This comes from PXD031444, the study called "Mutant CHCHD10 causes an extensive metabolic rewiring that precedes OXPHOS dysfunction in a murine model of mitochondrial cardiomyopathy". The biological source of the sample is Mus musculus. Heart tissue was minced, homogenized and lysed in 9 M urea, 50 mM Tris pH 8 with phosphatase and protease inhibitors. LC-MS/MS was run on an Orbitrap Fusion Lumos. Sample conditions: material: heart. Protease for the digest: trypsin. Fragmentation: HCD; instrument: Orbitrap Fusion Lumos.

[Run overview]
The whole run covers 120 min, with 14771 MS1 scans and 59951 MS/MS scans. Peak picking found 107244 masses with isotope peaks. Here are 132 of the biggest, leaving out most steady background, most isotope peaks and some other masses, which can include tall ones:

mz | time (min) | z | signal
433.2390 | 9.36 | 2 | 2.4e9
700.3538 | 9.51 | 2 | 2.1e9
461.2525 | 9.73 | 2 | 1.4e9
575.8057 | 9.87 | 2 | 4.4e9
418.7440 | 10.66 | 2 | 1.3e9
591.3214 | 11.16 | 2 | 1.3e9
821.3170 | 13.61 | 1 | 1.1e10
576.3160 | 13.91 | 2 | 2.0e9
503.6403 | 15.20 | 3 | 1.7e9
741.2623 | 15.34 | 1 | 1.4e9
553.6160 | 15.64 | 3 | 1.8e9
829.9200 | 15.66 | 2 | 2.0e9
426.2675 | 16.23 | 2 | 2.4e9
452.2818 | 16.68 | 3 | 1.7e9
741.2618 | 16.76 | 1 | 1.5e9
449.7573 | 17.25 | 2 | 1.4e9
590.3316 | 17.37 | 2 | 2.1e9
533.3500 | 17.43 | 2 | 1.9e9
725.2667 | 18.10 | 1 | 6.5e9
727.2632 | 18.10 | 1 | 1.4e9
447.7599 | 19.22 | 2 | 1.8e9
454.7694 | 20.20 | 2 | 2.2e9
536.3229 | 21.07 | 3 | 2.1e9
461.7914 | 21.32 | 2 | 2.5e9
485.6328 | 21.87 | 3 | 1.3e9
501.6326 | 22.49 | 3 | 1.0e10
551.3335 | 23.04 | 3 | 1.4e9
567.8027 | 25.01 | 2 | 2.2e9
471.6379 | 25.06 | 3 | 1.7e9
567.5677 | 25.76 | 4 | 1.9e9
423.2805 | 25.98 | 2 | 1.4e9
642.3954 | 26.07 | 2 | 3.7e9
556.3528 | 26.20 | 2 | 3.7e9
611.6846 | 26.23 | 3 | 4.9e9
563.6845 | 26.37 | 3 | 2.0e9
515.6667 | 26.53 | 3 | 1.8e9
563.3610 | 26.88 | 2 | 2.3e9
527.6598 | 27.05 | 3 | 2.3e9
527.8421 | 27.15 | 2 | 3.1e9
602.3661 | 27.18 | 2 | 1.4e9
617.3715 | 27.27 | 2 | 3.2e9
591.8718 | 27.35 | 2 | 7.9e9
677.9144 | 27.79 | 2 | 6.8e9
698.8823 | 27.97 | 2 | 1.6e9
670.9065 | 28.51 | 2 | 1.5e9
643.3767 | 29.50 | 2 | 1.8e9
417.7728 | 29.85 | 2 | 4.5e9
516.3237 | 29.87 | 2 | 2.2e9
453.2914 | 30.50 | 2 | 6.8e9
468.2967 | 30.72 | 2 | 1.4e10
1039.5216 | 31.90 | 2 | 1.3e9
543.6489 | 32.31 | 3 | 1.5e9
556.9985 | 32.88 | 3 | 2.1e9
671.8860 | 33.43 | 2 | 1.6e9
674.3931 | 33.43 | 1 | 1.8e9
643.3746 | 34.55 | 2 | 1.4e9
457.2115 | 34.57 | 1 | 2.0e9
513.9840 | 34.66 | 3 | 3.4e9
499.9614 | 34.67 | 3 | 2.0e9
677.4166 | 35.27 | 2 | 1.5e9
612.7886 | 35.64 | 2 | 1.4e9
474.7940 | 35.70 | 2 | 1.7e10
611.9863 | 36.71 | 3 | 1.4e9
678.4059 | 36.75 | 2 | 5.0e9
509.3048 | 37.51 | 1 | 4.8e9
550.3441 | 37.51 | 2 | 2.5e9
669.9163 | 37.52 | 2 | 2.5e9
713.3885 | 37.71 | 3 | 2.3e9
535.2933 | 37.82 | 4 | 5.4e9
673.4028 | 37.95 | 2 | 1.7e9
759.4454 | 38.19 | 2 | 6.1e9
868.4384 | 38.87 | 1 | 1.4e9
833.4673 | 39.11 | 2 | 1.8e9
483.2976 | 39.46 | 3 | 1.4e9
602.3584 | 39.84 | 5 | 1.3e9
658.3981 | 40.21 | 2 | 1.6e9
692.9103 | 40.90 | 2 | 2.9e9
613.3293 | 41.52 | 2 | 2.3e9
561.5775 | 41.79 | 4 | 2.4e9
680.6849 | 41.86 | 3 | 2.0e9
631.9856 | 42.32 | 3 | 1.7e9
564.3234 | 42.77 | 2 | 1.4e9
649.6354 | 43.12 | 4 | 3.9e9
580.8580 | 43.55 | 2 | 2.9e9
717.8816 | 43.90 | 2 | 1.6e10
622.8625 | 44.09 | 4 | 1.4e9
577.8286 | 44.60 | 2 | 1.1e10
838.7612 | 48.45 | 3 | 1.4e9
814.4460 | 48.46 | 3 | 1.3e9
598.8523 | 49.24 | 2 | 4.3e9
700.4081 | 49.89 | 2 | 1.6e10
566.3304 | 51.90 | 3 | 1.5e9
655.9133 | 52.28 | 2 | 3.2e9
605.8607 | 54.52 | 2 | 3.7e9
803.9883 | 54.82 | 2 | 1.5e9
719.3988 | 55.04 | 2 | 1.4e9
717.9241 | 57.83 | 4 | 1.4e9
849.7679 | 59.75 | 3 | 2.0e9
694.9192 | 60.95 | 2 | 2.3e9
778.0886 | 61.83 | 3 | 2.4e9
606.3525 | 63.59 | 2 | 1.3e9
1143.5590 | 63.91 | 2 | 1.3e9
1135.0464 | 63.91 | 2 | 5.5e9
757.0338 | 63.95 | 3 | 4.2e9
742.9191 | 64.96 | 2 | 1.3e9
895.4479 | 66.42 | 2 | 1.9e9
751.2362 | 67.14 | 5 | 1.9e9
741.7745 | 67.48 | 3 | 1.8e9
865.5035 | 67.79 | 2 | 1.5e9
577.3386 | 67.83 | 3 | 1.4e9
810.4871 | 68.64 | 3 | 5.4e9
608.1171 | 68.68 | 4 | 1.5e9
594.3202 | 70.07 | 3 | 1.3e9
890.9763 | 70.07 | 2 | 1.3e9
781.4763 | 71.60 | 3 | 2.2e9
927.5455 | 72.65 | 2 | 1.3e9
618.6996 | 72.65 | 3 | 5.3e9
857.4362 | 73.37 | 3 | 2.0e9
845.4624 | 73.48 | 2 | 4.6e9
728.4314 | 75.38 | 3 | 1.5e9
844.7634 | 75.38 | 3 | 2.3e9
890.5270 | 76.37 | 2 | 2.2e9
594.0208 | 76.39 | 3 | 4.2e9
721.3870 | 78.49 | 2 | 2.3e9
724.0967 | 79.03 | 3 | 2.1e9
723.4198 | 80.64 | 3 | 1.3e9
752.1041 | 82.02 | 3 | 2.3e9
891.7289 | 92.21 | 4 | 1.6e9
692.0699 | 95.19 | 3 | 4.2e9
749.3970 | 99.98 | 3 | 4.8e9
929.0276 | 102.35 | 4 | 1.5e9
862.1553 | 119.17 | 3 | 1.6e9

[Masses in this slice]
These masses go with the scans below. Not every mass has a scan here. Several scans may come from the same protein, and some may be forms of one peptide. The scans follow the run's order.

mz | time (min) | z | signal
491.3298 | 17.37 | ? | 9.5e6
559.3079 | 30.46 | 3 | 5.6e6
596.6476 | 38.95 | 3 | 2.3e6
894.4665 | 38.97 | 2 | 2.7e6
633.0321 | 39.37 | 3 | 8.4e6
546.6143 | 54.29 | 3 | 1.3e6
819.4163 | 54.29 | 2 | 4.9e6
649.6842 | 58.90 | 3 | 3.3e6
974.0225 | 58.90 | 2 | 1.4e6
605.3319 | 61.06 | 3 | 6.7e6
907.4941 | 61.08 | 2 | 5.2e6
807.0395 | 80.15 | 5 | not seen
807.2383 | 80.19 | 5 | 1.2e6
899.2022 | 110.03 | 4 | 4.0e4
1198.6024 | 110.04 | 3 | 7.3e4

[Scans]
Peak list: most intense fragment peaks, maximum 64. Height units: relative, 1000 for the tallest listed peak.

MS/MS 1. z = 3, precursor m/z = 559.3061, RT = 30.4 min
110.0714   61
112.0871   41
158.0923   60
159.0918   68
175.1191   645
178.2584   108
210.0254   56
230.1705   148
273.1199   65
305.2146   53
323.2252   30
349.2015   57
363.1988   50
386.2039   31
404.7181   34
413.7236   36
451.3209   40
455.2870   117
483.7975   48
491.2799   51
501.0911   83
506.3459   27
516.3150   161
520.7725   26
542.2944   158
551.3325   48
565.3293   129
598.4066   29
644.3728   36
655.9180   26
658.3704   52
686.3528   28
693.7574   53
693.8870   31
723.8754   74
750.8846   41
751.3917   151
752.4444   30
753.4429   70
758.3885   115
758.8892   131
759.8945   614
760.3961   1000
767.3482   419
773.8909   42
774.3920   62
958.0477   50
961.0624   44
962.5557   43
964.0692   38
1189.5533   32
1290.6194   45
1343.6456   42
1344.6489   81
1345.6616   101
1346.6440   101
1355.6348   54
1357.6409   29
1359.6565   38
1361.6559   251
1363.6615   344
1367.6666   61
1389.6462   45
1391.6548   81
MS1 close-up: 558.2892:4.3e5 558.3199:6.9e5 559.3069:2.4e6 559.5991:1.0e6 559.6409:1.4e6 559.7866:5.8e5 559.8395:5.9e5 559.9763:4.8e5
Peptide matches:
1. [+304.2071]-GK[+304.2071]DGYWADR (very high)
Protein: Macrophage mannose receptor 1 (Mrc1, Q61830)
Matched peaks:
* 112.09 = Imm-R-NH3
* 158.09 = y1-NH3
* 159.09 = Imm-W
* 175.12 = y1
* 273.12 = y2-NH3
* 305.21 = cleaved tag
* 455.29 = b3 2+
* 483.80 = b4 2+
* 565.33 = b5 2+
* 658.37 = b6 2+
* 693.89 = b7 2+
* 767.35 = y6

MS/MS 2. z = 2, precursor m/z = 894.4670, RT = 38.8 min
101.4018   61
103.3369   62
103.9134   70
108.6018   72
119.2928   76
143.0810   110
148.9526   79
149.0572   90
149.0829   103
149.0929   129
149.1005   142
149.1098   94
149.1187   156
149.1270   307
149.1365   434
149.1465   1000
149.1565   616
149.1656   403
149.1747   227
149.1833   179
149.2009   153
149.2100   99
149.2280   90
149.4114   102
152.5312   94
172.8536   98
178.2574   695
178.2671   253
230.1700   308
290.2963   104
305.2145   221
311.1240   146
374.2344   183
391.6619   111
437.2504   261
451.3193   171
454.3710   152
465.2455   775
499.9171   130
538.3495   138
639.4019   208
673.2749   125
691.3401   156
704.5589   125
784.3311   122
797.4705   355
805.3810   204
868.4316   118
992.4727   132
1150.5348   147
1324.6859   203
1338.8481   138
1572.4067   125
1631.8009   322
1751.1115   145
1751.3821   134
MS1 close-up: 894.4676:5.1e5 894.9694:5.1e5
Peptide matches:
1. [+304.2071]-C[+57.0215]PENWGTTSK[+304.2071] (very high)
Protein: Macrophage mannose receptor 1 (Mrc1, Q61830)
Matched peaks:
* 305.21 = cleaved tag
* 437.25 = a1
* 451.32 = y1
* 465.25 = b1
* 538.35 = y2
* 639.40 = y3
* 691.34 = b3
* 797.47 = y5
* 805.38 = b4

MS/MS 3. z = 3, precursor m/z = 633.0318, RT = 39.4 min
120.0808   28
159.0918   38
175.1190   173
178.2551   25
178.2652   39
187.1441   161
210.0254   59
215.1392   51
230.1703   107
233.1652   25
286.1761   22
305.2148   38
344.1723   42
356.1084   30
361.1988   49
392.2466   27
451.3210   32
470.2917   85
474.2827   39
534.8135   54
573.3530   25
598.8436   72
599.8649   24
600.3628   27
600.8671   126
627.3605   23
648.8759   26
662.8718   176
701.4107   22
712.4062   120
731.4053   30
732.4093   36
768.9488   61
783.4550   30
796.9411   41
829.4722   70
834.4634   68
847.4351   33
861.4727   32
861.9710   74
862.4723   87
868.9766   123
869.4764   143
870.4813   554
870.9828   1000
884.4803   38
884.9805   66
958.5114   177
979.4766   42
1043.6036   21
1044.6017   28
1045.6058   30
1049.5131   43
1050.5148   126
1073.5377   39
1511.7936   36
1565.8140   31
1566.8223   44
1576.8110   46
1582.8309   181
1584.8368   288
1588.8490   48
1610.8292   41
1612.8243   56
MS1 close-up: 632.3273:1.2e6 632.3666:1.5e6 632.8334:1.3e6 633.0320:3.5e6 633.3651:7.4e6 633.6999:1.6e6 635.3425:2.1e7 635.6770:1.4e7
Peptide matches:
1. [+304.2071]-SK[+304.2071]DEQQVIWR (very high)
Protein: Macrophage mannose receptor 1 (Mrc1, Q61830)
Matched peaks:
* 159.09 = Imm-W
* 175.12 = y1
* 305.21 = cleaved tag
* 344.17 = y2-NH3
* 361.20 = y2
* 392.25 = b1
* 470.29 = b3 2+
* 474.28 = y3
* 534.81 = b4 2+
* 573.35 = y4
* 598.84 = b5 2+
* 627.36 = precursor-NH3 3+
* 662.87 = b6 2+
* 701.41 = y5
* 712.41 = b7 2+
* 768.95 = b8 2+
* 829.47 = y6
* 958.51 = y7
* 1073.54 = y8

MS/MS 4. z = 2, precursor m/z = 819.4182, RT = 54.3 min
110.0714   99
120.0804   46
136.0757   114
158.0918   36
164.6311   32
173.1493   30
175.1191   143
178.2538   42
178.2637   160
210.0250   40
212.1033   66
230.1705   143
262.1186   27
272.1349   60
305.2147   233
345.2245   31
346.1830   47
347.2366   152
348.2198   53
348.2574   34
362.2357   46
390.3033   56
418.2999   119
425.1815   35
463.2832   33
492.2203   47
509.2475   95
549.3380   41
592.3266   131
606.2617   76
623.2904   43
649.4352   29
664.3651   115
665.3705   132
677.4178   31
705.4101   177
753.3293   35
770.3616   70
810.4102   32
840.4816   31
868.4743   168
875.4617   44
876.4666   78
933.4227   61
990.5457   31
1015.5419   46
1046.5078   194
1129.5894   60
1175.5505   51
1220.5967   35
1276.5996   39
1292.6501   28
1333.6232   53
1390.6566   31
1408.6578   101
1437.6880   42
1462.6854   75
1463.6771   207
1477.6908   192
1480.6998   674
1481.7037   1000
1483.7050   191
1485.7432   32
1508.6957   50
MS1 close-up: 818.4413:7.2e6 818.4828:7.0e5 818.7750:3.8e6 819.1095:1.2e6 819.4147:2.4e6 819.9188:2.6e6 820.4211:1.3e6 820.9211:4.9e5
Peptide matches:
1. [+304.2071]-GTELYFNYGNR (very high)
Protein: Macrophage mannose receptor 1 (Mrc1, Q61830)
Matched peaks:
* 120.08 = Imm-F
* 136.08 = Imm-Y
* 158.09 = y1-NH3
* 175.12 = y1
* 272.13 = y2-NH3
* 305.21 = cleaved tag
* 346.18 = y3
* 362.24 = b1
* 425.18 = int(YFN)
* 463.28 = b2
* 492.22 = y4-NH3
* 509.25 = y4
* 592.33 = b3
* 606.26 = y5-NH3
* 623.29 = y5
* 677.42 = a4
* 705.41 = b4
* 753.33 = y6-NH3
* 770.36 = y6
* 810.41 = precursor-H2O 2+
* 840.48 = a5
* 868.47 = b5
* 933.42 = y7
* 1015.54 = b6
* 1046.51 = y8
* 1129.59 = b7
* 1175.55 = y9
* 1276.60 = y10
* 1292.65 = b8

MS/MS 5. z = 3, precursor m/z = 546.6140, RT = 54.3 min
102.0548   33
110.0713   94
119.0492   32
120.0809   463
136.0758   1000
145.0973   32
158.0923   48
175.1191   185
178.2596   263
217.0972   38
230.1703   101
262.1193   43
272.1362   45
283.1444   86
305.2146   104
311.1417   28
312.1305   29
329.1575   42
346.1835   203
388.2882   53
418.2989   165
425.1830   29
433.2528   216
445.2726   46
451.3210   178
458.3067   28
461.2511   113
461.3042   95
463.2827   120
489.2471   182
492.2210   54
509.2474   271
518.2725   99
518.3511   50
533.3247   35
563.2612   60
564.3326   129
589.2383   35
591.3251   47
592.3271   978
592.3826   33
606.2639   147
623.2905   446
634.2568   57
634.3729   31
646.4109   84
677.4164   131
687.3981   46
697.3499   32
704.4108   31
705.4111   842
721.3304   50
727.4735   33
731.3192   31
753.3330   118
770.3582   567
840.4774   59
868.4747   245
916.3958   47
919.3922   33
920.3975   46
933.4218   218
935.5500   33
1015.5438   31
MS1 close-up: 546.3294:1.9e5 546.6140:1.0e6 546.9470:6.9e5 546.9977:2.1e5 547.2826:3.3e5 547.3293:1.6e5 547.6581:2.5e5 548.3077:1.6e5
The same neutral mass as scan 4, in a different charge state and at about the same time. Recurring here: that scan's b5, b6, y1, y3, y4, y5, y6 and y7.
Peptide matches:
1. [+304.2071]-GTELYFNYGNR (very high)
Protein: Macrophage mannose receptor 1 (Mrc1, Q61830)
Matched peaks:
* 102.05 = Imm-E
* 120.08 = Imm-F
* 136.08 = Imm-Y
* 158.09 = y1-NH3
* 175.12 = y1
* 262.12 = int(FN)
* 272.14 = y2-NH3
* 283.14 = int(YF-CO)
* 305.21 = cleaved tag
* 311.14 = int(YF)
* 329.16 = y3-NH3
* 346.18 = y3
* 425.18 = int(YFN)
* 445.27 = b2-H2O
* 463.28 = b2
* 492.22 = y4-NH3
* 509.25 = y4
* 564.33 = a3
* 592.33 = b3
* 606.26 = y5-NH3
* 623.29 = y5
* 677.42 = a4
* 687.40 = b4-H2O
* 705.41 = b4
* 753.33 = y6-NH3
* 770.36 = y6
* 840.48 = a5
* 868.47 = b5
* 916.40 = y7-NH3
* 933.42 = y7
* 1015.54 = b6

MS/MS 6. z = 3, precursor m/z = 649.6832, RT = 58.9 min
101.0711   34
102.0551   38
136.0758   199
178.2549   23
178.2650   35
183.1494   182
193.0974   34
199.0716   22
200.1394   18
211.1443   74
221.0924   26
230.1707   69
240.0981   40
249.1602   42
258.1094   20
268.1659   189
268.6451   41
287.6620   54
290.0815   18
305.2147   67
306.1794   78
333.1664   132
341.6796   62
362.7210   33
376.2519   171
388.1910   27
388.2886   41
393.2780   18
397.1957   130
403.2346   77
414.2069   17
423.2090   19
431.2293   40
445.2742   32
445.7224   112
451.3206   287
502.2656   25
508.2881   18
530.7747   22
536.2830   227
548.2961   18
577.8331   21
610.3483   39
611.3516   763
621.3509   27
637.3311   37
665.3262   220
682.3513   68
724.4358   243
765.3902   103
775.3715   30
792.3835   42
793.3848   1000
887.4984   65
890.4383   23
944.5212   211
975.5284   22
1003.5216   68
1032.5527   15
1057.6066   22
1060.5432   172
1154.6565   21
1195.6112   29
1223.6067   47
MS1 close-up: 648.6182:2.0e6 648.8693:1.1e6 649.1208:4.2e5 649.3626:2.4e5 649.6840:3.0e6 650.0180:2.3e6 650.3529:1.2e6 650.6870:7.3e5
Peptide matches:
1. [+304.2071]-AC[+57.0215]EQPLGYIC[+57.0215]K[+304.2071] (very high)
Protein: Macrophage mannose receptor 1 (Mrc1, Q61830)
Matched peaks:
* 101.07 = Imm-Q
* 102.06 = Imm-E
* 136.08 = Imm-Y
* 183.15 = int(PL-CO)
* 193.10 = int(GY-CO)
* 211.14 = int(PL)
* 221.09 = int(GY)
* 240.10 = int(EQ-H2O)
* 258.11 = int(EQ)
* 268.17 = int(PLG)
* 290.08 = int(C[+57.0215]E)
* 305.21 = cleaved tag
* 306.18 = y2 2+
* 362.72 = y3 2+
* 376.25 = b1
* 431.23 = int(PLGY)
* 451.32 = y1
* 508.29 = a2
* 536.28 = b2
* 577.83 = y7 2+
* 611.35 = y2
* 637.33 = a3
* 665.33 = b3
* 724.44 = y3
* 765.39 = a4
* 775.37 = b4-H2O
* 793.38 = b4
* 887.50 = y4
* 890.44 = b5
* 944.52 = y5
* 975.53 = a6
* 1003.52 = b6
* 1032.55 = a7
* 1057.61 = y6
* 1060.54 = b7
* 1154.66 = y7
* 1195.61 = a8
* 1223.61 = b8

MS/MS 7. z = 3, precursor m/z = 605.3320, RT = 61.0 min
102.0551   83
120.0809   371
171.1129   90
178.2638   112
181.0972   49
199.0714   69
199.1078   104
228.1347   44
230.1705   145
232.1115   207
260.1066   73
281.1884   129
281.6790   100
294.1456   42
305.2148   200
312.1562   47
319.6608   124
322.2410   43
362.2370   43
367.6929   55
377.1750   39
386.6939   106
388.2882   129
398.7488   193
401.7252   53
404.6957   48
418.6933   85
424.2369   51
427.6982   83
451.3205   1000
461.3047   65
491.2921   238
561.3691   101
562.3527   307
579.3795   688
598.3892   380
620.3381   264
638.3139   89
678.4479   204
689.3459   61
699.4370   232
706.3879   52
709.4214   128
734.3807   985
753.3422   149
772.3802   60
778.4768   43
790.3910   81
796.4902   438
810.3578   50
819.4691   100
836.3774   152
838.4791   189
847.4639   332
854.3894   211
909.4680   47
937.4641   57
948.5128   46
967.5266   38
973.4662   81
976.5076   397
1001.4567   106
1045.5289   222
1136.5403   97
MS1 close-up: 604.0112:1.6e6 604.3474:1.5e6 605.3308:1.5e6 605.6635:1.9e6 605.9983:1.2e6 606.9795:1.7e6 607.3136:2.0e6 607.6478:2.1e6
Peptide matches:
1. [+304.2071]-WENLEC[+57.0215]VQK[+304.2071] (very high)
Protein: Macrophage mannose receptor 1 (Mrc1, Q61830)
Matched peaks:
* 102.06 = Imm-E
* 228.13 = int(NL)
* 232.11 = int(C[+57.0215]V-CO)
* 260.11 = int(C[+57.0215]V)
* 281.68 = y2-NH3 2+
* 305.21 = cleaved tag
* 451.32 = y1
* 491.29 = b1
* 561.37 = y2-H2O
* 562.35 = y2-NH3
* 579.38 = y2
* 620.34 = b2
* 678.45 = y3
* 706.39 = a3
* 734.38 = b3
* 819.47 = a4
* 838.48 = y4
* 847.46 = b4
* 948.51 = a5
* 967.53 = y5
* 976.51 = b5
* 1136.54 = b6

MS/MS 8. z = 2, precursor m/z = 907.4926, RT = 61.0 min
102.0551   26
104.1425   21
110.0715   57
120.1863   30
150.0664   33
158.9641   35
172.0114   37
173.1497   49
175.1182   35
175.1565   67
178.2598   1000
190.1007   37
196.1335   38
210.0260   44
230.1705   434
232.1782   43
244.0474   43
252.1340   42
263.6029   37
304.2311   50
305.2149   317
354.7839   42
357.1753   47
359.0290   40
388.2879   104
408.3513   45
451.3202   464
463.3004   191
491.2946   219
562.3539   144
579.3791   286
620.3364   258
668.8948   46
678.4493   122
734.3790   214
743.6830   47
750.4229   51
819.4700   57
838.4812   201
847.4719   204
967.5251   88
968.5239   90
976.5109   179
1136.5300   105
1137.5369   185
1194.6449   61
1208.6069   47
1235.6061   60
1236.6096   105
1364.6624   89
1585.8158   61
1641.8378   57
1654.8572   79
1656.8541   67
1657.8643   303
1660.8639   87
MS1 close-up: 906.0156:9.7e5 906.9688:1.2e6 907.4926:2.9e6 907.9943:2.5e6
The same neutral mass as scan 7, at another charge and at about the same time. Shared peaks include that scan's b4, b5, b6, y1, y2, y3, y4 and y5.
Peptide matches:
1. [+304.2071]-WENLEC[+57.0215]VQK[+304.2071] (very high)
Protein: Macrophage mannose receptor 1 (Mrc1, Q61830)
Matched peaks:
* 102.06 = Imm-E
* 305.21 = cleaved tag
* 357.18 = int(ENL)
* 451.32 = y1
* 463.30 = a1
* 491.29 = b1
* 562.35 = y2-NH3
* 579.38 = y2
* 620.34 = b2
* 678.45 = y3
* 734.38 = b3
* 819.47 = a4
* 838.48 = y4
* 847.47 = b4
* 967.53 = y5
* 968.52 = y5 13C
* 976.51 = b5
* 1136.53 = b6
* 1194.64 = y7
* 1235.61 = b7

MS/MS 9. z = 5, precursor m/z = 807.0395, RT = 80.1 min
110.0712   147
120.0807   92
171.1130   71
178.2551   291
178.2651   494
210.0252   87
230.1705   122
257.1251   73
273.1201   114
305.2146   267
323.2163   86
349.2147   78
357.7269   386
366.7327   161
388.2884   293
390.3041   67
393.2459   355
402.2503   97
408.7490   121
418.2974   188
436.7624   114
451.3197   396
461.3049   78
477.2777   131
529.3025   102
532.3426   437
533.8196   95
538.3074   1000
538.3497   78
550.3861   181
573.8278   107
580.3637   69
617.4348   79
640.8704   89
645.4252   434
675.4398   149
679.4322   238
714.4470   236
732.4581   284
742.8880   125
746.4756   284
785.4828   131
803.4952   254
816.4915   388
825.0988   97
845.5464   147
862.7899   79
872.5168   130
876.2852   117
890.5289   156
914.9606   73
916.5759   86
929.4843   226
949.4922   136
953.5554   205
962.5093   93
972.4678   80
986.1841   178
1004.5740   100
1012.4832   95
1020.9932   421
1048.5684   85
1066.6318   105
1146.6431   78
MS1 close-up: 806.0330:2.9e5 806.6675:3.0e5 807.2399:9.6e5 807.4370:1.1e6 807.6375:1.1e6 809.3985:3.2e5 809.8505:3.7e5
Peptide matches:
1. [+304.2071]-LNLSASNAAVAELK[+304.2071]PDC[+57.0215]C[+57.0215]IDDVIHHEVK[+304.2071] (very high)
Protein: Trafficking protein particle complex subunit 13 (Trappc13, Q3TIR1)
Matched peaks:
* 110.07 = Imm-H
* 171.11 = int(AV)
* 257.13 = int(NAA)
* 273.12 = int(ASN)
* 305.21 = cleaved tag
* 390.30 = a1
* 408.75 = y4 2+
* 418.30 = b1
* 451.32 = y1
* 477.28 = y5 2+
* 532.34 = b2
* 533.82 = y6 2+
* 550.39 = y2
* 617.43 = a3
* 640.87 = y8 2+
* 645.43 = b3
* 675.44 = int(ELK[+304.2071])
* 679.43 = y3
* 714.45 = b4-H2O
* 732.46 = b4
* 746.48 = int(AELK[+304.2071])
* 785.48 = b5-H2O
* 803.50 = b5
* 816.49 = y4
* 825.10 = y15 3+
* 862.79 = y16 3+
* 872.52 = b6-H2O
* 890.53 = b6
* 914.96 = y12 2+
* 929.48 = y18 3+
* 953.56 = y5
* 962.51 = y19 3+
* 972.47 = y13 2+
* 986.18 = y20 3+
* 1004.57 = b7
* 1012.48 = y14-NH3 2+
* 1020.99 = y14 2+
* 1066.63 = y6
* 1146.64 = b9

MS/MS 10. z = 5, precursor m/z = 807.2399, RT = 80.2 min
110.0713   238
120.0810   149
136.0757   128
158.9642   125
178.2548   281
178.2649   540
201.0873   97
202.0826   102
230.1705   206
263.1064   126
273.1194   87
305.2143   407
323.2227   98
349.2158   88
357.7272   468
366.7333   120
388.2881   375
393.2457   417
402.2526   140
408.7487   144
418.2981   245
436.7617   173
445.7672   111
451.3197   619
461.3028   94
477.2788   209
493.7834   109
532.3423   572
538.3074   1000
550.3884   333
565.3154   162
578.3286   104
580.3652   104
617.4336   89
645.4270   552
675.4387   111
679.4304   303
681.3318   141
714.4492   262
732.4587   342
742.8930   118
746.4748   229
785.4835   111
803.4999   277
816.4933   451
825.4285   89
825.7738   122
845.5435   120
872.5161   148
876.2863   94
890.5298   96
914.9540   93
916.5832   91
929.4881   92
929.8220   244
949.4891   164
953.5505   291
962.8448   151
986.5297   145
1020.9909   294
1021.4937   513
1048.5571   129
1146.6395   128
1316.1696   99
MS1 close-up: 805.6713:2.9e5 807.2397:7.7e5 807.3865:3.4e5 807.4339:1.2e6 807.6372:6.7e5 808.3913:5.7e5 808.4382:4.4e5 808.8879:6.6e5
Peptide matches:
1. [+304.2071]-LNLSASNAAVAELK[+304.2071]PDC[+57.0215]C[+57.0215]IDDVIHHEVK[+304.2071] as its M+1 isotope (very high)
Protein: Trafficking protein particle complex subunit 13 (Trappc13, Q3TIR1)
Matched peaks:
* 110.07 = Imm-H
* 201.09 = int(AE)
* 202.08 = int(SN)
* 273.12 = int(ASN)
* 305.21 = cleaved tag
* 408.75 = y4 2+
* 418.30 = b1
* 451.32 = y1
* 477.28 = y5 2+
* 532.34 = b2
* 550.39 = y2
* 617.43 = a3
* 645.43 = b3
* 675.44 = int(ELK[+304.2071])
* 679.43 = y3
* 714.45 = b4-H2O
* 732.46 = b4
* 746.47 = int(AELK[+304.2071])
* 785.48 = b5-H2O
* 803.50 = b5
* 816.49 = y4
* 872.52 = b6-H2O
* 890.53 = b6
* 914.95 = y12 2+
* 929.49 = y18 3+
* 929.82 = y18 3+ 13C
* 953.55 = y5
* 1020.99 = y14 2+
* 1021.49 = y14 2+ 13C
* 1146.64 = b9

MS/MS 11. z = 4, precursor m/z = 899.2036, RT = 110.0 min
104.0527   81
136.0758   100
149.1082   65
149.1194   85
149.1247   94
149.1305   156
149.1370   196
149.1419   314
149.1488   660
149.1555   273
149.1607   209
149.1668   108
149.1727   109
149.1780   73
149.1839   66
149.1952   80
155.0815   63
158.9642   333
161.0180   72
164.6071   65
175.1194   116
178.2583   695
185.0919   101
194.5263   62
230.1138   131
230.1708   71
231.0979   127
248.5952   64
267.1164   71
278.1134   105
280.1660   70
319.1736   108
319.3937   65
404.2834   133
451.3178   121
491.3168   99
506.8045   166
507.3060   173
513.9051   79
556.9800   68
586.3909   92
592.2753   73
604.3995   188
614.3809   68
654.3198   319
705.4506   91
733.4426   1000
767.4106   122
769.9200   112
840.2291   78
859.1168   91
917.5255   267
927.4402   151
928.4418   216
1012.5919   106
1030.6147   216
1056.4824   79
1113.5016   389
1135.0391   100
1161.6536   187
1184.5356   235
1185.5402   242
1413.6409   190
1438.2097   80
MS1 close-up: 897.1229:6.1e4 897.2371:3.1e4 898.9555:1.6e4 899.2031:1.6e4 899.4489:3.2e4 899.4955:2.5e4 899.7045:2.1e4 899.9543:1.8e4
Peptide matches:
1. [+304.2071]-VSLEPSIMYNVTELNSVTQAGEC[+57.0215]ISTFGSR (very high)
Protein: Trafficking protein particle complex subunit 13 (Trappc13, Q3TIR1)
Matched peaks:
* 104.05 = Imm-M
* 136.08 = Imm-Y
* 175.12 = y1
* 319.17 = y3
* 404.28 = b1
* 491.32 = b2
* 586.39 = b3-H2O
* 604.40 = b3
* 654.32 = y6
* 705.45 = a4
* 733.44 = b4
* 767.41 = y7
* 917.53 = b6
* 927.44 = y8
* 1012.59 = b7-H2O
* 1030.61 = b7
* 1056.48 = y9
* 1113.50 = y10
* 1161.65 = b8
* 1184.54 = y11
* 1185.54 = y11 13C
* 1413.64 = y13

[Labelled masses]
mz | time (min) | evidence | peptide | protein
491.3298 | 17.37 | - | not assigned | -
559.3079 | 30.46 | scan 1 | [+304.2071]-GK[+304.2071]DGYWADR | Mrc1
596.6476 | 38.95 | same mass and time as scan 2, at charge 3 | [+304.2071]-C[+57.0215]PENWGTTSK[+304.2071] | Mrc1
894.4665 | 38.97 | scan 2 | [+304.2071]-C[+57.0215]PENWGTTSK[+304.2071] | Mrc1
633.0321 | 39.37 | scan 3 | [+304.2071]-SK[+304.2071]DEQQVIWR | Mrc1
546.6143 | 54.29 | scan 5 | [+304.2071]-GTELYFNYGNR | Mrc1
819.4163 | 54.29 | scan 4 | [+304.2071]-GTELYFNYGNR | Mrc1
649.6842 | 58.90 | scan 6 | [+304.2071]-AC[+57.0215]EQPLGYIC[+57.0215]K[+304.2071] | Mrc1
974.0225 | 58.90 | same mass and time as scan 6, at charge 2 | [+304.2071]-AC[+57.0215]EQPLGYIC[+57.0215]K[+304.2071] | Mrc1
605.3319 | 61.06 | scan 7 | [+304.2071]-WENLEC[+57.0215]VQK[+304.2071] | Mrc1
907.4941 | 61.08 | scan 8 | [+304.2071]-WENLEC[+57.0215]VQK[+304.2071] | Mrc1
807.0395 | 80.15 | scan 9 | [+304.2071]-LNLSASNAAVAELK[+304.2071]PDC[+57.0215]C[+57.0215]IDDVIHHEVK[+304.2071] | Trappc13
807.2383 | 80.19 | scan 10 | [+304.2071]-LNLSASNAAVAELK[+304.2071]PDC[+57.0215]C[+57.0215]IDDVIHHEVK[+304.2071] as its M+1 isotope | Trappc13
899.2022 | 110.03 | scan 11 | [+304.2071]-VSLEPSIMYNVTELNSVTQAGEC[+57.0215]ISTFGSR | Trappc13
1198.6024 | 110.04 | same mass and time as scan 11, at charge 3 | [+304.2071]-VSLEPSIMYNVTELNSVTQAGEC[+57.0215]ISTFGSR | Trappc13

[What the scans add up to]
- Scans 1, 2, 3, 4, 5, 6, 7 and 8: 6 peptides of Macrophage mannose receptor 1 (Mrc1, Q61830). These scans cover residues 112-122, 327-335, 468-487, 646-655 and 692-701 of its 1456 residues.
- Scans 9, 10 and 11: 2 peptides of Trafficking protein particle complex subunit 13 (Trappc13, Q3TIR1). These scans cover residues 110-137 and 211-240 of its 417 residues.